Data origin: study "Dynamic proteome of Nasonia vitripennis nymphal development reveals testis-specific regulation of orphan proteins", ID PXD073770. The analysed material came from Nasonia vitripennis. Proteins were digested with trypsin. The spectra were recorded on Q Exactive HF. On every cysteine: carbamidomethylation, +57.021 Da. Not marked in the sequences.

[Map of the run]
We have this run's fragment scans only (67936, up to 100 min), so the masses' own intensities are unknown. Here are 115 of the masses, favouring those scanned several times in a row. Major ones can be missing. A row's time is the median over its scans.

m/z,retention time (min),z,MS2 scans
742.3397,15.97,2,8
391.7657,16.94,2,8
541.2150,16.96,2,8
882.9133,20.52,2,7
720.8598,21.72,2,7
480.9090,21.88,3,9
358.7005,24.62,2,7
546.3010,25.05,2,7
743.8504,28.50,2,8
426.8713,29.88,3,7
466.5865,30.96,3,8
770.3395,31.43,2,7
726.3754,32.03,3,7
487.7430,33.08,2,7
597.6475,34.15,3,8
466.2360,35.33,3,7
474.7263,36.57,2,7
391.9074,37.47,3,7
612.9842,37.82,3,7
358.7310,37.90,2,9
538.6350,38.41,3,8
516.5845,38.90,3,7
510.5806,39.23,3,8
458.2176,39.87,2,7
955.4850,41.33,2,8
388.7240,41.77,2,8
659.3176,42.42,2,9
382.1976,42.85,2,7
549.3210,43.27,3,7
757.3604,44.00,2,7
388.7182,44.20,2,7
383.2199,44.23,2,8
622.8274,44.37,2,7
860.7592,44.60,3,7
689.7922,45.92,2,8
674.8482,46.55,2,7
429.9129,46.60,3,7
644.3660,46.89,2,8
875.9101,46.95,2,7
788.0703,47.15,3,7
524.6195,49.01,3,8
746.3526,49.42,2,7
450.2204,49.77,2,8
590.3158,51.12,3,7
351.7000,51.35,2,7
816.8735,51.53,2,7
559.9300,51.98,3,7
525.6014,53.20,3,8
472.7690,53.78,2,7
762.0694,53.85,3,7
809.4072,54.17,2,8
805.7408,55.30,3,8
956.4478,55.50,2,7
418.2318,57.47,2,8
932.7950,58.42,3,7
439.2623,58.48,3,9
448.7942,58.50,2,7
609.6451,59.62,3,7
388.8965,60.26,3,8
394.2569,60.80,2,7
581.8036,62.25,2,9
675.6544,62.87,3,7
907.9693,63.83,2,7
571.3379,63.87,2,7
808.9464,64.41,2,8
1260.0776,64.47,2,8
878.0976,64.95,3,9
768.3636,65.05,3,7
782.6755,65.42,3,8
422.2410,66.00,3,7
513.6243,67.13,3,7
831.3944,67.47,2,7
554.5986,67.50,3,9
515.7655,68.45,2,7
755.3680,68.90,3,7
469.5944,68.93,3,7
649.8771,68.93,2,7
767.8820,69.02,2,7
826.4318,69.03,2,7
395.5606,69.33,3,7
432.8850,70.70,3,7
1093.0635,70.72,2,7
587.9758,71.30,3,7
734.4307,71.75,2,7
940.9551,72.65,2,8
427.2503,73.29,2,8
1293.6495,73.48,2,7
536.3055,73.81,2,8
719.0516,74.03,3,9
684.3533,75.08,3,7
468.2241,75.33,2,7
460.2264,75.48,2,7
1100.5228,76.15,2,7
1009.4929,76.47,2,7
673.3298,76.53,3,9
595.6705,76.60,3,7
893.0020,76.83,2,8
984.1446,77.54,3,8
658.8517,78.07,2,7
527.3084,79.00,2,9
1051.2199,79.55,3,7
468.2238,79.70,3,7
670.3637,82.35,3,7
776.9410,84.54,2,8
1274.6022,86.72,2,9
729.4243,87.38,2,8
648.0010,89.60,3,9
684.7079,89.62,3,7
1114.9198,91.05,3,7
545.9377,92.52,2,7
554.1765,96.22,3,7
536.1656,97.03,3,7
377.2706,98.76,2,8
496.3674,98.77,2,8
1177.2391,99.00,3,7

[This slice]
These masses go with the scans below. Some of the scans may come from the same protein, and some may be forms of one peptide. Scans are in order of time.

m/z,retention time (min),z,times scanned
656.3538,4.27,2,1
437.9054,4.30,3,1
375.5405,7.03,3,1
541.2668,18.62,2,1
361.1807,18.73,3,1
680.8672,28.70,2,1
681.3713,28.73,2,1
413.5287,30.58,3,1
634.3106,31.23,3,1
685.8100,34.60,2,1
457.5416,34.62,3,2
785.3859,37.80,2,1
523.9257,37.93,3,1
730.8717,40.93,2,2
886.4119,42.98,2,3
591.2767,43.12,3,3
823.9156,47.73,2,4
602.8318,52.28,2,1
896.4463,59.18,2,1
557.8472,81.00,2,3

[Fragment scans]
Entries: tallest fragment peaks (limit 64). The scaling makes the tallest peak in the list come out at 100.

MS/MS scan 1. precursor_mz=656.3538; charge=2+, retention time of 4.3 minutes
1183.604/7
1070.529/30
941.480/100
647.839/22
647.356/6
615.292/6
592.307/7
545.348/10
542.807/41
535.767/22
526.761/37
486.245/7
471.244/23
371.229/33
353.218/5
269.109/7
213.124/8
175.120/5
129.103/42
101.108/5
Rank 1: KIEPTKESHSR
Posterior probability: 99%
Interpreted peaks:
mz,ion
101.11,a_1
175.12,y_1
353.22,b_3-H2O
371.23,b_3
471.24,y_8++
486.25,y_4
526.76,y_9-H2O++
535.77,y_9++
592.31,y_10++
615.29,y_5
647.36,p-H2O++
647.84,p-NH3++
941.48,y_8
1070.53,y_9
1183.60,y_10

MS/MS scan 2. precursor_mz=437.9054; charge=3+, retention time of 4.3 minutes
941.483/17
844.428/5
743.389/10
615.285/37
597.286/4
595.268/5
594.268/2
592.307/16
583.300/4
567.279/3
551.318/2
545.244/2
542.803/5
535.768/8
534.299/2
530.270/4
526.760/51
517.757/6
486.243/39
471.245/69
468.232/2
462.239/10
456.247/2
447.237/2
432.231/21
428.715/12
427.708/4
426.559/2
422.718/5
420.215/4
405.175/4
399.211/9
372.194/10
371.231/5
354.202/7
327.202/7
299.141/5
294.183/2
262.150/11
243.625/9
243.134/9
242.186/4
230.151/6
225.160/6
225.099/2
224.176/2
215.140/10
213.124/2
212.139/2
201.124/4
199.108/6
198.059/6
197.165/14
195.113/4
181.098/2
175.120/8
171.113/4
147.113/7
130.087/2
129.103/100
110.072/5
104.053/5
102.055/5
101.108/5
Same neutral mass as scan 1, at another charge and at about the same time. The peaks in common include scan 1's b_3, y_1, y_4, y_5, y_8, y_8++, y_9++ and y_10++.
Rank 1: KIEPTKESHSR
Posterior probability: 99%
Interpreted peaks:
mz,ion
101.11,a_1
102.06,immonium E
110.07,immonium H
171.11,int PT-CO
175.12,y_1
181.10,int PT-H2O
199.11,int PT
212.14,int TK-H2O
215.14,int IE-CO
224.18,b_2-H2O
225.10,int SH
225.16,b_2-NH3
230.15,int TK
242.19,b_2
243.13,int IE
243.63,y_4++
262.15,y_2
299.14,y_5-H2O++
327.20,int PTK
354.20,b_3-NH3
371.23,b_3
372.19,y_6++
399.21,y_3
422.72,y_7++
432.23,p-NH3+++
456.25,int EPTK
462.24,y_8-H2O++
468.23,y_4-H2O
471.25,y_8++
486.24,y_4
526.76,y_9-H2O++
535.77,y_9++
551.32,b_5-H2O
583.30,y_10-H2O++
592.31,y_10++
615.29,y_5
844.43,y_7
941.48,y_8

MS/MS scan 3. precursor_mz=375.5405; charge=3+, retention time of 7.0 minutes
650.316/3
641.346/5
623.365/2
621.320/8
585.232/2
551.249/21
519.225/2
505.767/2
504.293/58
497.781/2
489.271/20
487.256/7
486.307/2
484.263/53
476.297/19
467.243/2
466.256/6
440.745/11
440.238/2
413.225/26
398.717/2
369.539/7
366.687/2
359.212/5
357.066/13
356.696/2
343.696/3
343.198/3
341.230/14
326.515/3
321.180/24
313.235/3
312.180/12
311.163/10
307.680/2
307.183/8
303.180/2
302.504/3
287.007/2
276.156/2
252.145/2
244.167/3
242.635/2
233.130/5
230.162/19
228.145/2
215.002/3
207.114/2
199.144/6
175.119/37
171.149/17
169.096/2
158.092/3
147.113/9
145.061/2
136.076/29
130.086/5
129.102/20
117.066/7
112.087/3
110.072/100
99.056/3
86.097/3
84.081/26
Rank 1: RAIYHATHR
Posterior probability: 99%
Interpreted peaks:
mz,ion
86.10,immonium L/I
110.07,immonium H
112.09,immonium R-NH3
136.08,immonium Y
158.09,y_1-NH3
175.12,y_1
207.11,y_3++
228.15,b_2
242.64,y_4++
311.16,y_5++
312.18,y_2
313.24,a_3
321.18,b_5++
341.23,b_3
356.70,b_6++
369.54,p-H2O+++
413.23,y_3
440.24,y_7-H2O++
466.26,y_4-H2O
467.24,y_4-NH3
476.30,a_4
484.26,y_4
504.29,b_4
621.32,y_5
641.35,b_5

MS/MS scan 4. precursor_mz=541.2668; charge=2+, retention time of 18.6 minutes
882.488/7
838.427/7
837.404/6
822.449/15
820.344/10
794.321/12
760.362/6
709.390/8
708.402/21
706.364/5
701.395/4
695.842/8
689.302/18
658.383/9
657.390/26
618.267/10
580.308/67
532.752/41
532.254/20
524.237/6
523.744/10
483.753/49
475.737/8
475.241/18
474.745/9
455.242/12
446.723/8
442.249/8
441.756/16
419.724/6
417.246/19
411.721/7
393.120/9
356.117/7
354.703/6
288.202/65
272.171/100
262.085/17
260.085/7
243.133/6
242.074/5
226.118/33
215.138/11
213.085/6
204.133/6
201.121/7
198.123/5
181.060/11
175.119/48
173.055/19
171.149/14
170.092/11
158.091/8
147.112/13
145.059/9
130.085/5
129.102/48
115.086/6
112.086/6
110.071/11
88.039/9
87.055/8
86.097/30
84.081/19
Rank 1: DGSNKYEIR
Posterior probability: 99%
Interpreted peaks:
mz,ion
84.08,immonium K-NH3
86.10,immonium L/I
87.06,immonium N
88.04,a_1
112.09,immonium R-NH3
145.06,a_2
158.09,y_1-NH3
173.06,b_2
175.12,y_1
215.14,int EI-CO
242.07,b_3-H2O
243.13,int EI
260.09,b_3
288.20,y_2
354.70,y_5++
356.12,b_4-H2O
411.72,y_6++
417.25,y_3
455.24,y_7++
474.75,y_8-H2O++
475.24,y_8-NH3++
483.75,y_8++
532.75,p-NH3++
580.31,y_4
708.40,y_5
794.32,b_7
822.45,y_6

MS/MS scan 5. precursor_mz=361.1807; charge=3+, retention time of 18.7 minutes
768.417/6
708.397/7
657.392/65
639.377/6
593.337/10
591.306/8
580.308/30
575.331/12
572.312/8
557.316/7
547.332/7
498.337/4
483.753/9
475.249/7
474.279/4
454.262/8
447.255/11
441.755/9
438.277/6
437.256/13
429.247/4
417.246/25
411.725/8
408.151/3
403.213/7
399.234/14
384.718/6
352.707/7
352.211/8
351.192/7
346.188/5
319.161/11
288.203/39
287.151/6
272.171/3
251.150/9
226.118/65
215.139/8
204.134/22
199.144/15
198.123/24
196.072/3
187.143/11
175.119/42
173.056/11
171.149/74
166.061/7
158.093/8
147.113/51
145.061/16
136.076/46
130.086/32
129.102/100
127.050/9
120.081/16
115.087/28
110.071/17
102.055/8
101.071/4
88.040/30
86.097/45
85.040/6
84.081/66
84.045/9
The same neutral mass as scan 4, in a different charge state and at about the same time. Shared peaks include scan 4's b_2, y_1, y_2, y_3, y_4, y_5, y_6++ and y_8++.
Rank 1: DGSNKYEIR
Posterior probability: 99%
Interpreted peaks:
mz,ion
84.05,immonium E-H2O
84.08,immonium K-NH3
86.10,immonium L/I
88.04,a_1
102.06,immonium E
136.08,immonium Y
145.06,a_2
158.09,y_1-NH3
173.06,b_2
175.12,y_1
288.20,y_2
346.19,y_5-NH3++
399.23,y_3-H2O
403.21,y_6-NH3++
411.73,y_6++
417.25,y_3
483.75,y_8++
580.31,y_4
708.40,y_5

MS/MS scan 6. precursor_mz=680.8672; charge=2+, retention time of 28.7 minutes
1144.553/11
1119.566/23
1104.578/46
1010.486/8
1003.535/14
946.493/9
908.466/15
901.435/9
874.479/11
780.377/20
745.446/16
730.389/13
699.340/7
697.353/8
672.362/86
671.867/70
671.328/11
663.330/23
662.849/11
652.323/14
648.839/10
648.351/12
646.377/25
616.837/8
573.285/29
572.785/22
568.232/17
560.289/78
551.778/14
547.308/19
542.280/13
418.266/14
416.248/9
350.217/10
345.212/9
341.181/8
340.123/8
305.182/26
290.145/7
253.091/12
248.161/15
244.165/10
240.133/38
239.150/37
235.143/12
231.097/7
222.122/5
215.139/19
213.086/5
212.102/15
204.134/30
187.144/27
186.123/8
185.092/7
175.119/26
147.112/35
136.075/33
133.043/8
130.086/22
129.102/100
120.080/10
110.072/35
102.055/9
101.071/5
Rank 1: QKTEEVVELTGK
Posterior probability: 99%
Interpreted peaks:
mz,ion
101.07,a_1
102.06,immonium E
129.10,y_1-H2O
130.09,y_1-NH3
147.11,y_1
186.12,y_2-H2O
187.14,int LT-CO
204.13,y_2
213.09,int TE-H2O
215.14,int LT
231.10,int TE
239.15,b_2-H2O
240.13,b_2-NH3
305.18,y_3
341.18,b_3-NH3
418.27,y_4
547.31,y_5
616.84,y_11++
646.38,y_6
671.87,p-H2O++
672.36,p-NH3++
697.35,b_6-H2O
745.45,y_7
874.48,y_8
1003.54,y_9
1104.58,y_10

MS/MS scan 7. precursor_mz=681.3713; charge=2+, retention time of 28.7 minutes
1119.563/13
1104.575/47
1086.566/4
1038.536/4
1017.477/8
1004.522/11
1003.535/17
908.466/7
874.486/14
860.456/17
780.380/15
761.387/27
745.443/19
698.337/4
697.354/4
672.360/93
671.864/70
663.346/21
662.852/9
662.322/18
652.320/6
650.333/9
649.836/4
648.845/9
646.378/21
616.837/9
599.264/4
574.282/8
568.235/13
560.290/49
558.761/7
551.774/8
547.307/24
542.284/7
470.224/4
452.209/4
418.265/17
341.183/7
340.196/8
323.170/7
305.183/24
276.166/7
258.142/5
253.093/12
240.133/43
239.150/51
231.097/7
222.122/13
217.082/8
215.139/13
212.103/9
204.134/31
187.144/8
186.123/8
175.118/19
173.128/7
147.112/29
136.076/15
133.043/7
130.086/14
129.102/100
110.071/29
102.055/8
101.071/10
Rank 1: QKTEEVVELTGK as its M+1 isotope
Posterior probability: 99%
Interpreted peaks:
mz,ion
101.07,a_1
102.06,immonium E
129.10,y_1-H2O
130.09,y_1-NH3
147.11,y_1
186.12,y_2-H2O
187.14,int LT-CO
204.13,y_2
215.14,int LT
231.10,int TE
239.15,b_2-H2O
240.13,b_2-NH3
305.18,y_3
340.20,b_3-H2O
341.18,b_3-NH3
418.27,y_4
470.22,b_4-NH3
547.31,y_5
599.26,b_5-NH3
616.84,y_11++
646.38,y_6
671.86,p-H2O++
672.36,p-NH3++
697.35,b_6-H2O
698.34,b_6-NH3
745.44,y_7
874.49,y_8
1003.54,y_9
1038.54,b_9-H2O
1086.57,y_10-H2O
1104.58,y_10

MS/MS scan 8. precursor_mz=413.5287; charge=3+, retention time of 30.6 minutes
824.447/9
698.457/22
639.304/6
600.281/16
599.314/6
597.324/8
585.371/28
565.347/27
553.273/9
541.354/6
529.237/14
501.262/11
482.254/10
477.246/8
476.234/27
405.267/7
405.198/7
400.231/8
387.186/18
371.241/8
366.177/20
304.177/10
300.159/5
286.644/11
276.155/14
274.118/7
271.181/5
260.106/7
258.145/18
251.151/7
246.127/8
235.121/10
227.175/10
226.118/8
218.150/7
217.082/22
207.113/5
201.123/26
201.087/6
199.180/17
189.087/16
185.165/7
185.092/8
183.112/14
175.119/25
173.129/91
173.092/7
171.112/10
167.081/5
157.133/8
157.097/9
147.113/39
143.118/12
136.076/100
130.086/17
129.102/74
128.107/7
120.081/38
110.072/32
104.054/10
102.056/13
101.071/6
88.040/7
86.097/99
Rank 1: DLHYAYAEEK
Posterior probability: 99%
Interpreted peaks:
mz,ion
86.10,immonium L/I
88.04,a_1
102.06,immonium E
110.07,immonium H
129.10,y_1-H2O
130.09,y_1-NH3
136.08,immonium Y
147.11,y_1
173.09,int AE-CO
201.09,int AE
201.12,a_2
251.15,int LH
258.15,y_2-H2O
276.16,y_2
366.18,b_3
387.19,y_3-H2O
405.20,y_3
476.23,y_4
529.24,b_4
553.27,y_9-H2O++
600.28,b_5
639.30,y_5

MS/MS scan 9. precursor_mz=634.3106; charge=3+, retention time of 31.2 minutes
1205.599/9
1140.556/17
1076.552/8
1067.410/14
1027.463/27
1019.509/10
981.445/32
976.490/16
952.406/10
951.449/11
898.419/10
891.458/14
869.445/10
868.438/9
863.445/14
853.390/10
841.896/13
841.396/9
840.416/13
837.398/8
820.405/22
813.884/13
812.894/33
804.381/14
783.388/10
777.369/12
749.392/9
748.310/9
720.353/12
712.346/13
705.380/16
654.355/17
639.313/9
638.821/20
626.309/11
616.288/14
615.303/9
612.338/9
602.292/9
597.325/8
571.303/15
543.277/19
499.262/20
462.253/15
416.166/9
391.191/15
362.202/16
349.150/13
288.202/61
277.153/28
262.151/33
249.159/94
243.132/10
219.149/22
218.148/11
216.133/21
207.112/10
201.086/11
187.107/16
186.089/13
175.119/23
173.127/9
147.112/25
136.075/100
Rank 1: YLANYAENVNHIHSQK
Posterior probability: 90%
Interpreted peaks:
mz,ion
136.08,immonium Y
147.11,y_1
249.16,a_2
277.15,b_2
349.15,int ANY
362.20,y_3
499.26,y_4
612.34,y_5
638.82,y_11++
720.35,y_12++
777.37,y_13++
804.38,y_14-NH3++
812.89,y_14++
813.88,b_14++
863.45,y_7
1076.55,y_9
1205.60,y_10

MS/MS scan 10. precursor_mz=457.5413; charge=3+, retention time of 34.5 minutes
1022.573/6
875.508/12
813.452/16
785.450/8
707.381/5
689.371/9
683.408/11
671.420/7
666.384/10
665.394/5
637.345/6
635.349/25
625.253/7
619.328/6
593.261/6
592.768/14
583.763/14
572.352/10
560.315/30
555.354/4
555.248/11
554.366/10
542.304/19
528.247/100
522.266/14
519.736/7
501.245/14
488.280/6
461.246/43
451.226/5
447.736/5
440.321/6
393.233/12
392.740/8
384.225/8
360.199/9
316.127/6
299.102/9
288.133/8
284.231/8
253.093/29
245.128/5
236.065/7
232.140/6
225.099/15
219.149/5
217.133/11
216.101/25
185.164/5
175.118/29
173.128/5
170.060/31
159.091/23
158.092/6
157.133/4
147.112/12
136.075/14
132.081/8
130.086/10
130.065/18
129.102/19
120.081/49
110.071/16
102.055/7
Rank 1: WEPGREDYYR
Posterior probability: 90%
Interpreted peaks:
mz,ion
102.06,immonium E
136.08,immonium Y
158.09,y_1-NH3
159.09,immonium W
175.12,y_1
288.13,a_2
316.13,b_2
501.25,y_3
519.74,y_8-NH3++
528.25,y_8++
555.25,int PGRED
583.76,y_9-H2O++
592.77,y_9++
Probably co-isolated: DHPFGFVARPTK, charge 3, m/z 457.91; its peaks: y_1 147.11, b_2 253.09, y_5 572.35, y_6 671.42, y_8 875.51, y_9 1022.57

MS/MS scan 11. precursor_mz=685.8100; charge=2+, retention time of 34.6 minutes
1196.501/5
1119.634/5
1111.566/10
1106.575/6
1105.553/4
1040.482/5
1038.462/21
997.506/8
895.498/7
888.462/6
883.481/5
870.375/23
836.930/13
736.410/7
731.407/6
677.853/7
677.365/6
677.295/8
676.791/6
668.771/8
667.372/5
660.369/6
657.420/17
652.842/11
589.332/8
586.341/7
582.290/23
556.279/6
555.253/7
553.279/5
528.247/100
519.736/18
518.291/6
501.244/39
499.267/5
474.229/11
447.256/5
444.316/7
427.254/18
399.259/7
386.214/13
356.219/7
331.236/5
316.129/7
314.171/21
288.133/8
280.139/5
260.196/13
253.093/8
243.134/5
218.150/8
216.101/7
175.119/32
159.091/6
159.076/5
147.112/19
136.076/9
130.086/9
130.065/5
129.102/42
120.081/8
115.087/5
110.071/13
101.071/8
Same neutral mass as scan 10, at another charge and at about the same time. The peaks in common include scan 10's b_2, y_1, y_3 and y_8++.
Rank 1: WEPGREDYYR
Posterior probability: 90%
Interpreted peaks:
mz,ion
136.08,immonium Y
159.09,immonium W
175.12,y_1
288.13,a_2
316.13,b_2
501.24,y_3
519.74,y_8-NH3++
528.25,y_8++
555.25,int PGRED
677.30,p-NH3++
870.38,b_7
1038.46,y_8-NH3
1196.50,b_9

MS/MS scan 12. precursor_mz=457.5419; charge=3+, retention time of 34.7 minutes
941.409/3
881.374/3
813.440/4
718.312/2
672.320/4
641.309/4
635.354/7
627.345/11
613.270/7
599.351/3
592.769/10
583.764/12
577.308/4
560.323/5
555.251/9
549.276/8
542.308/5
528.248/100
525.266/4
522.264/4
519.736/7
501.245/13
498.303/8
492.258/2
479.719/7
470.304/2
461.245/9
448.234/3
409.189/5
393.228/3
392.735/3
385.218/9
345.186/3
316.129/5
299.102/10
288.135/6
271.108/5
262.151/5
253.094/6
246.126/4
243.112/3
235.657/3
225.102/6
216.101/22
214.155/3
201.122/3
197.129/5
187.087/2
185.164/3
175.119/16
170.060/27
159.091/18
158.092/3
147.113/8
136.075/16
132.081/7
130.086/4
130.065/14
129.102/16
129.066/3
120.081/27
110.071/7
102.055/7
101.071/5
The same neutral mass as scan 11, in a different charge state and at about the same time. The peaks in common include that scan's b_2, y_1, y_3 and y_8++.
Rank 1: WEPGREDYYR
Posterior probability: 99%
Interpreted peaks:
mz,ion
102.06,immonium E
136.08,immonium Y
158.09,y_1-NH3
159.09,immonium W
175.12,y_1
288.14,a_2
316.13,b_2
479.72,y_7++
501.25,y_3
519.74,y_8-NH3++
528.25,y_8++
555.25,int PGRED
583.76,y_9-H2O++
592.77,y_9++
718.31,int PGREDY
941.41,y_7-NH3
Probably co-isolated: LRDLEQGFM(ox)SR, charge 3, m/z 456.56; its peaks: y_2 262.15, b_3 385.22, y_3 409.19, b_4 498.30, b_5 627.35

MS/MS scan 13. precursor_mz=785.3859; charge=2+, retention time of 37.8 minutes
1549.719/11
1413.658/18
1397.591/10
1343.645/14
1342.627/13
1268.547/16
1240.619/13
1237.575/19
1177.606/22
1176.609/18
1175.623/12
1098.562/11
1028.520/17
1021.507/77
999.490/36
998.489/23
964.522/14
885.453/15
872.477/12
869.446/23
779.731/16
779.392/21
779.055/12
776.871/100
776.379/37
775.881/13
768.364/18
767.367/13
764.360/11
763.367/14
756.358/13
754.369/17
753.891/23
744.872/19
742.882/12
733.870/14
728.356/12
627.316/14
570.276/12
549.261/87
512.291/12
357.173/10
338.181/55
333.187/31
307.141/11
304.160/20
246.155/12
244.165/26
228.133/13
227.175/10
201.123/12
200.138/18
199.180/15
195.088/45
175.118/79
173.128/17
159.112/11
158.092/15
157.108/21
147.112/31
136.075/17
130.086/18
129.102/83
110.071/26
Rank 1: RGPGLYYVDSEGTR
Posterior probability: 90%
Interpreted peaks:
mz,ion
136.08,immonium Y
157.11,y_1-H2O
158.09,y_1-NH3
175.12,y_1
333.19,y_3
549.26,y_5
776.38,p-H2O++
776.87,p-NH3++
1021.51,b_9
1237.58,b_11
1413.66,y_13

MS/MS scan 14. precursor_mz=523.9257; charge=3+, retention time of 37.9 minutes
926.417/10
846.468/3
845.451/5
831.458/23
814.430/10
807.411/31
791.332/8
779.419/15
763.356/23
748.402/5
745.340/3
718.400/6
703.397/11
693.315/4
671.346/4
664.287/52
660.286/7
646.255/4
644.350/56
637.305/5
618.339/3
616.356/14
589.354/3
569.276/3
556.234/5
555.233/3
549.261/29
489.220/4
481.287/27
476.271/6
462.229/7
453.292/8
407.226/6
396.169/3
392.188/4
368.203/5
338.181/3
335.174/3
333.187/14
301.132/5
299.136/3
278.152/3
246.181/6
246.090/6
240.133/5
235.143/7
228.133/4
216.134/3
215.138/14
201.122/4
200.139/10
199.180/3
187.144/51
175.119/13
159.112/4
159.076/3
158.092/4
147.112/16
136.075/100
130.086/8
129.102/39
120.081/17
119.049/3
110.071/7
Same neutral mass as scan 13, at another charge and at about the same time. Recurring here: scan 13's y_1, y_3 and y_5.
Rank 1: RGPGLYYVDSEGTR
Posterior probability: 99%
Interpreted peaks:
mz,ion
136.08,immonium Y
158.09,y_1-NH3
159.08,int GT
175.12,y_1
333.19,y_3
368.20,b_4
453.29,a_5
462.23,y_4
481.29,b_5
549.26,y_5
616.36,a_6
644.35,b_6
664.29,y_6
745.34,y_7-H2O
763.36,y_7
779.42,a_7
807.41,b_7
926.42,y_8

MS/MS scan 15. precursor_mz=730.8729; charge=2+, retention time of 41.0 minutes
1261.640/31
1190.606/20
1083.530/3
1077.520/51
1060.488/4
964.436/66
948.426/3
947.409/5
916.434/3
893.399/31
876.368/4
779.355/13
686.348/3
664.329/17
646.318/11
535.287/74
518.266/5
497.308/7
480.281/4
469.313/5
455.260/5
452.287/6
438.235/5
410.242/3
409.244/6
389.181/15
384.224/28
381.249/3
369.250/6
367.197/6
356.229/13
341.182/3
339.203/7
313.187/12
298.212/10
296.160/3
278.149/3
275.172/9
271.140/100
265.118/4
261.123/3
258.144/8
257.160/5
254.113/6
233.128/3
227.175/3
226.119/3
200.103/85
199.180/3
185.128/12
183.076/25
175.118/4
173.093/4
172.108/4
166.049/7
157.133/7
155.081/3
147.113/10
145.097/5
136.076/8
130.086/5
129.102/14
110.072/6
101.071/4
Rank 1: AQALLANDEPYQK
Posterior probability: 99%
Interpreted peaks:
mz,ion
101.07,immonium Q
129.10,y_1-H2O
130.09,y_1-NH3
136.08,immonium Y
147.11,y_1
157.13,int AL-CO
172.11,a_2
183.08,b_2-NH3
185.13,int AL
199.18,int LL-CO
200.10,b_2
227.18,int LL
233.13,int PY-CO
254.11,b_3-NH3
257.16,y_2-H2O
258.14,y_2-NH3
261.12,int PY
271.14,b_3
275.17,y_2
298.21,int ALL
313.19,int QAL
356.23,a_4
367.20,b_4-NH3
369.25,int ALLA
384.22,b_4
389.18,int PYQ
438.24,y_3
469.31,a_5
480.28,b_5-NH3
497.31,b_5
518.27,y_4-NH3
535.29,y_4
646.32,y_5-H2O
664.33,y_5
686.35,y_12-H2O++
779.36,y_6
876.37,y_7-NH3
893.40,y_7
947.41,y_8-NH3
964.44,y_8
1060.49,y_9-NH3
1077.52,y_9
1190.61,y_10
1261.64,y_11

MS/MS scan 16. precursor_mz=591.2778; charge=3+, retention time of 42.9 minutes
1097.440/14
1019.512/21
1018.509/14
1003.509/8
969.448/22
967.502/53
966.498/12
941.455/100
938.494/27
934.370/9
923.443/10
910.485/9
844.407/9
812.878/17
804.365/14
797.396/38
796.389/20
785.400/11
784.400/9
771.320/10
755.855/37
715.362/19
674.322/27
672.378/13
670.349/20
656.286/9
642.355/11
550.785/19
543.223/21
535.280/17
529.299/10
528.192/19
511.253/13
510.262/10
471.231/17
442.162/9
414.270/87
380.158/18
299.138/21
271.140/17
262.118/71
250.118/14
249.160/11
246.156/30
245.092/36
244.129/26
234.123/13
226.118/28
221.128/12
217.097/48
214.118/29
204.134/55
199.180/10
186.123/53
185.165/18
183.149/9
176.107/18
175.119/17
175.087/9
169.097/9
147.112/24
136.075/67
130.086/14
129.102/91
Rank 1: FNYYDKPEGEDPIGK
Posterior probability: 99%
Interpreted peaks:
mz,ion
129.10,y_1-H2O
130.09,y_1-NH3
136.08,immonium Y
147.11,y_1
186.12,y_2-H2O
204.13,y_2
234.12,a_2
244.13,int DK
245.09,b_2-NH3
262.12,b_2
414.27,y_4
442.16,int YYD
471.23,y_9++
528.19,int PEGED
529.30,y_5
535.28,y_10++
674.32,y_12++
715.36,y_7
755.86,y_13++
812.88,y_14++
844.41,y_8
923.44,y_9-H2O
941.46,y_9

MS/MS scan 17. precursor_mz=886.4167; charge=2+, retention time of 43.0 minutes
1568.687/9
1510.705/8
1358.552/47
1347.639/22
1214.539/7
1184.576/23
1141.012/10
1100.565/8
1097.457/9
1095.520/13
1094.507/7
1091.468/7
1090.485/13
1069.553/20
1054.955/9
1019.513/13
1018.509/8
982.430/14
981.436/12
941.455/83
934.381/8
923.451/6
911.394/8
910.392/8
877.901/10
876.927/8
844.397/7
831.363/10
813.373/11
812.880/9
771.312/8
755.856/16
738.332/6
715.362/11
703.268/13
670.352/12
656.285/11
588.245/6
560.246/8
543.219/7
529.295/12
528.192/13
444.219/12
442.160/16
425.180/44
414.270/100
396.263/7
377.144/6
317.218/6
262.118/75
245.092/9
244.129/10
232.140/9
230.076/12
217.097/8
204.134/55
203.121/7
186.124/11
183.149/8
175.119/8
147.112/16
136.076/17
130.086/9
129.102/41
The same neutral mass as scan 16, in a different charge state and at about the same time. The peaks in common include scan 16's y_2, y_4, y_5, y_7, y_8, y_9, y_13++ and y_14++.
Rank 1: FNYYDKPEGEDPIGK
Posterior probability: 99%
Interpreted peaks:
mz,ion
129.10,y_1-H2O
130.09,y_1-NH3
136.08,immonium Y
147.11,y_1
186.12,y_2-H2O
204.13,y_2
244.13,int DK
245.09,b_2-NH3
262.12,b_2
317.22,y_3
414.27,y_4
425.18,b_3
442.16,int YYD
528.19,int PEGED
529.30,y_5
560.25,a_4
588.25,b_4
703.27,b_5
715.36,y_7
755.86,y_13++
812.88,y_14++
831.36,b_6
844.40,y_8
877.90,p-NH3++
911.39,b_7-NH3
923.45,y_9-H2O
941.46,y_9
1069.55,y_10
1097.46,b_9-NH3
1184.58,y_11
1347.64,y_12
1358.55,b_11
1510.71,y_13
1568.69,b_13

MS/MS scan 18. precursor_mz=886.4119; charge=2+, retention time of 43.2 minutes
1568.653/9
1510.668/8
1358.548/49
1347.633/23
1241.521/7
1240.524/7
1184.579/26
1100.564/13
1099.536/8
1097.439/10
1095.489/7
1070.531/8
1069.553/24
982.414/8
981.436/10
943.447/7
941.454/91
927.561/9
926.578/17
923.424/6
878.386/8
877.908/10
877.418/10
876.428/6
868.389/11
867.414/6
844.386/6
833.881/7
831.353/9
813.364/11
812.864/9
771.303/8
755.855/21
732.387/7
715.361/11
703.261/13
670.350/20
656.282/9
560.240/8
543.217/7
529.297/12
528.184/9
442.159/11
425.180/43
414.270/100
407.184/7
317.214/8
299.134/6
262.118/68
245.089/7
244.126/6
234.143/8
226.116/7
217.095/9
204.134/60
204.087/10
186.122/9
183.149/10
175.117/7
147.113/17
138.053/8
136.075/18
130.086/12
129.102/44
The same neutral mass as scan 16, in a different charge state and at about the same time. Recurring here: that scan's b_2, y_1, y_2, y_4, y_5, y_7, y_9 and y_13++.
Rank 1: FNYYDKPEGEDPIGK
Posterior probability: 99%
Interpreted peaks:
mz,ion
129.10,y_1-H2O
130.09,y_1-NH3
136.08,immonium Y
147.11,y_1
186.12,y_2-H2O
204.13,y_2
244.13,int DK
245.09,b_2-NH3
262.12,b_2
317.21,y_3
414.27,y_4
425.18,b_3
442.16,int YYD
529.30,y_5
703.26,b_5
715.36,y_7
755.86,y_13++
813.36,b_14++
877.91,p-NH3++
941.45,y_9
1069.55,y_10
1184.58,y_11
1347.63,y_12
1358.55,b_11

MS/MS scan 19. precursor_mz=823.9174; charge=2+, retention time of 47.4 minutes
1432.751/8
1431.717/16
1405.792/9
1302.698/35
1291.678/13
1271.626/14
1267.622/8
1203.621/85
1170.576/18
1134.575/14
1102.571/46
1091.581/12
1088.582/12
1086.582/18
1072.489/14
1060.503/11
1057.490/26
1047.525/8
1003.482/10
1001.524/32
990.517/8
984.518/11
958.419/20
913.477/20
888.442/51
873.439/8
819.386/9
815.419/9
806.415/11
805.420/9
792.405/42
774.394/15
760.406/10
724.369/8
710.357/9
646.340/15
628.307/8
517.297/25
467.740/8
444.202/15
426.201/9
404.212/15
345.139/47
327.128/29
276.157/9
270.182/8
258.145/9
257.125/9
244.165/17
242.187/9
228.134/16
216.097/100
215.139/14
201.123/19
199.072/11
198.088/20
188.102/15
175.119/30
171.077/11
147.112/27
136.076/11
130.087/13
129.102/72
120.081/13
Rank 1: NTEVTTLNQELQEK
Posterior probability: 99%
Interpreted peaks:
mz,ion
129.10,y_1-H2O
130.09,y_1-NH3
147.11,y_1
188.10,a_2
198.09,b_2-H2O
199.07,b_2-NH3
201.12,int VT
215.14,int TL
216.10,b_2
228.13,int LN
258.15,y_2-H2O
276.16,y_2
327.13,b_3-H2O
345.14,b_3
404.21,y_3
426.20,b_4-H2O
444.20,b_4
517.30,y_4
646.34,y_5
774.39,y_6
873.44,b_8
888.44,y_7
1001.52,y_8
1102.57,y_9
1203.62,y_10
1302.70,y_11
1431.72,y_12

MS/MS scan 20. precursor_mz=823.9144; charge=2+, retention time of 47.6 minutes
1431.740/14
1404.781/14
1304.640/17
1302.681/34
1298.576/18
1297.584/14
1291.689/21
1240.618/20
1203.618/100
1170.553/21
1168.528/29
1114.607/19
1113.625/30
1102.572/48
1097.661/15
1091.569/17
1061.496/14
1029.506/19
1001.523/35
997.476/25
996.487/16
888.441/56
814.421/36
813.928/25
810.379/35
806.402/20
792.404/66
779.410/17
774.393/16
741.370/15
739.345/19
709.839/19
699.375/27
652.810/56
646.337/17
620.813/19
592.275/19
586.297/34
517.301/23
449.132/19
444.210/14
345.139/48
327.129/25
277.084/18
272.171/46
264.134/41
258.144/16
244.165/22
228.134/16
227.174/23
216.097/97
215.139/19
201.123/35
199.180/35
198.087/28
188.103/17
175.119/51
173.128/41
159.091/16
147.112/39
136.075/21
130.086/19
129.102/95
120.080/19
The same precursor as scan 19 and at about the same time. The peaks in common include that scan's y_5, y_6, y_7, y_8, y_9, y_10, y_11 and y_12.
Rank 1: NTEVTTLNQELQEK
Posterior probability: 99%
Interpreted peaks:
mz,ion
129.10,y_1-H2O
130.09,y_1-NH3
147.11,y_1
188.10,a_2
198.09,b_2-H2O
216.10,b_2
258.14,y_2-H2O
327.13,b_3-H2O
345.14,b_3
444.21,b_4
517.30,y_4
646.34,y_5
741.37,b_7-H2O
774.39,y_6
888.44,y_7
1001.52,y_8
1102.57,y_9
1203.62,y_10
1302.68,y_11
1431.74,y_12

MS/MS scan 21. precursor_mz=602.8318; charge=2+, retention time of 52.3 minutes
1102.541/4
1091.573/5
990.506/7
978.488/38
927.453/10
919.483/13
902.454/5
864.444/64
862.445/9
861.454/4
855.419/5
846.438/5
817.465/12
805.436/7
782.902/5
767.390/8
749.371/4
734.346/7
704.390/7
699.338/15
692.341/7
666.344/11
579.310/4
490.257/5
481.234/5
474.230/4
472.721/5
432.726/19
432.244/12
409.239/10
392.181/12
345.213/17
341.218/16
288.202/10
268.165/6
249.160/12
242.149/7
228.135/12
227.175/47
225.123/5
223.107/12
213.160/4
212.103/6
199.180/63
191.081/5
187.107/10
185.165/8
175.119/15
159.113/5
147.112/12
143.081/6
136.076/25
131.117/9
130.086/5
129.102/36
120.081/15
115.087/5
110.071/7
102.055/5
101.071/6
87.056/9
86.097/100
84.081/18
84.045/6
Rank 1: ILNPTSFSPTK
Posterior probability: 99%
Interpreted peaks:
mz,ion
84.08,immonium K-NH3
86.10,immonium L/I
87.06,immonium N
120.08,immonium F
129.10,y_1-H2O
130.09,y_1-NH3
147.11,y_1
199.18,a_2
212.10,int NP
227.18,b_2
228.14,int LN
341.22,b_3
345.21,y_3
432.24,y_4
432.73,y_8++
481.23,y_9-NH3++
579.31,y_5
666.34,y_6
767.39,y_7
846.44,y_8-H2O
864.44,y_8
978.49,y_9
1091.57,y_10
Probably co-isolated: YLDLPQPSDR, charge 2, m/z 602.30; its peaks: y_1 175.12, b_3 392.18, y_4 474.23, y_6 699.34, y_8 927.45

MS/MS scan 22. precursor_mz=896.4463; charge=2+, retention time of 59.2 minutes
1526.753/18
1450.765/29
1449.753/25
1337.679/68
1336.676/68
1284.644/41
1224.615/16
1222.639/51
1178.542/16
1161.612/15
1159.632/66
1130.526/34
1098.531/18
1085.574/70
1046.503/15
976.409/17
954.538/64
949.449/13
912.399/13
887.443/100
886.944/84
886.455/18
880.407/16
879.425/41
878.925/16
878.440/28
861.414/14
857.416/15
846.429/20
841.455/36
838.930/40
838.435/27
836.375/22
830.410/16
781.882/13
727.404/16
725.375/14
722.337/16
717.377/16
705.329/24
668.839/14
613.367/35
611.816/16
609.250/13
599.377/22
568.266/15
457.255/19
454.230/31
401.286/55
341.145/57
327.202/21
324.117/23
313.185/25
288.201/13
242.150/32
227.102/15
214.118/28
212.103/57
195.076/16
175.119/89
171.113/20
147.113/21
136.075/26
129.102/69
Rank 1: no peptide assigned

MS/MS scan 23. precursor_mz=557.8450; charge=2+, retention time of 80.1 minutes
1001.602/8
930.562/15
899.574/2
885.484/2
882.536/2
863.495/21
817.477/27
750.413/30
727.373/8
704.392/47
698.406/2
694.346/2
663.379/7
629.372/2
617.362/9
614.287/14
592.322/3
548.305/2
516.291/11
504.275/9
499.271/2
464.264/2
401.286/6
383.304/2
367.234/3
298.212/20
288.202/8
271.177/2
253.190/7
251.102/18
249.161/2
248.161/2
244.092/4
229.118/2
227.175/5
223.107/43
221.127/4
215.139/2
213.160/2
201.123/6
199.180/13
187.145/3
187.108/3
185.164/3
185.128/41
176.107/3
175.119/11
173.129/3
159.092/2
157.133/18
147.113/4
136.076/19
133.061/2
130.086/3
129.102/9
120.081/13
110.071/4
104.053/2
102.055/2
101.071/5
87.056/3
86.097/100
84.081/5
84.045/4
Rank 1: IALLSLSELR
Posterior probability: 99%
Interpreted peaks:
mz,ion
84.05,immonium E-H2O
86.10,immonium L/I
102.06,immonium E
157.13,a_2
173.13,int LS-CO
175.12,y_1
185.13,b_2
199.18,int LL-CO
201.12,int LS
227.18,int LL
271.18,y_2-NH3
288.20,y_2
298.21,b_3
504.28,y_4
617.36,y_5
704.39,y_6
817.48,y_7
930.56,y_8
1001.60,y_9

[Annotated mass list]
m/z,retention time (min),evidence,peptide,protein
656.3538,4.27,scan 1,KIEPTKESHSR,NIPSNAP domain-containing protein (A0A7M7G1Y8)
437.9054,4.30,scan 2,KIEPTKESHSR,NIPSNAP domain-containing protein (A0A7M7G1Y8)
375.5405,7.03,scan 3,RAIYHATHR,proteasome endopeptidase complex (A0A7M7T7S8)
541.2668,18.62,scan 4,DGSNKYEIR,NIPSNAP domain-containing protein (A0A7M7G1Y8)
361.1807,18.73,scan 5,DGSNKYEIR,NIPSNAP domain-containing protein (A0A7M7G1Y8)
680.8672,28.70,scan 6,QKTEEVVELTGK,Golgin subfamily A conserved domain-containing protein (A0A7M7G6H6)
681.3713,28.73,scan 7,QKTEEVVELTGK as its M+1 isotope,Golgin subfamily A conserved domain-containing protein (A0A7M7G6H6)
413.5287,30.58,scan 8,DLHYAYAEEK,proteasome endopeptidase complex (A0A7M7T7S8)
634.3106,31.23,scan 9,YLANYAENVNHIHSQK,NIPSNAP domain-containing protein (A0A7M7G1Y8)
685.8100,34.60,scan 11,WEPGREDYYR,NADH dehydrogenase [ubiquinone] 1 alpha subcomplex subunit 11 (A0A7M7LVG9)
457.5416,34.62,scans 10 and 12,WEPGREDYYR,NADH dehydrogenase [ubiquinone] 1 alpha subcomplex subunit 11 (A0A7M7LVG9)
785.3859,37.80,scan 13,RGPGLYYVDSEGTR,proteasome endopeptidase complex (A0A7M7T7S8)
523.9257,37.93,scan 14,RGPGLYYVDSEGTR,proteasome endopeptidase complex (A0A7M7T7S8)
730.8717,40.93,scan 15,AQALLANDEPYQK,NIPSNAP domain-containing protein (A0A7M7G1Y8)
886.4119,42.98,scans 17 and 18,FNYYDKPEGEDPIGK,NADH dehydrogenase [ubiquinone] 1 alpha subcomplex subunit 11 (A0A7M7LVG9)
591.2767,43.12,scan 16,FNYYDKPEGEDPIGK,NADH dehydrogenase [ubiquinone] 1 alpha subcomplex subunit 11 (A0A7M7LVG9)
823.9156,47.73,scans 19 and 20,NTEVTTLNQELQEK,Golgin subfamily A conserved domain-containing protein (A0A7M7G6H6)
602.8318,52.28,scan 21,ILNPTSFSPTK,NIPSNAP domain-containing protein (A0A7M7G1Y8)
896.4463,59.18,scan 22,no label,-
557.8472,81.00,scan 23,IALLSLSELR,Golgin subfamily A conserved domain-containing protein (A0A7M7G6H6)

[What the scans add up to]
- Scans 1, 2, 4, 5, 9, 15 and 21: 5 peptides of NIPSNAP domain-containing protein (100114375, A0A7M7G1Y8). These scans cover residues 51-61, 85-100, 137-149, 179-187 and 273-283 of its 283 residues.
- Scans 3, 8, 13 and 14: 3 peptides of proteasome endopeptidase complex (A0A7M7T7S8). These scans cover residues 179-192, 230-238 and 266-275 of its 280 residues.
- Scans 6, 7, 19, 20 and 23: 3 peptides of Golgin subfamily A conserved domain-containing protein (100116846, A0A7M7G6H6). These scans cover residues 262-273 and 341-364 of its 894 residues.
- Scans 10, 11, 12, 16, 17 and 18: 2 peptides of NADH dehydrogenase [ubiquinone] 1 alpha subcomplex subunit 11 (100119331, A0A7M7LVG9). These scans cover residues 11-25 and 170-179 of its 182 residues.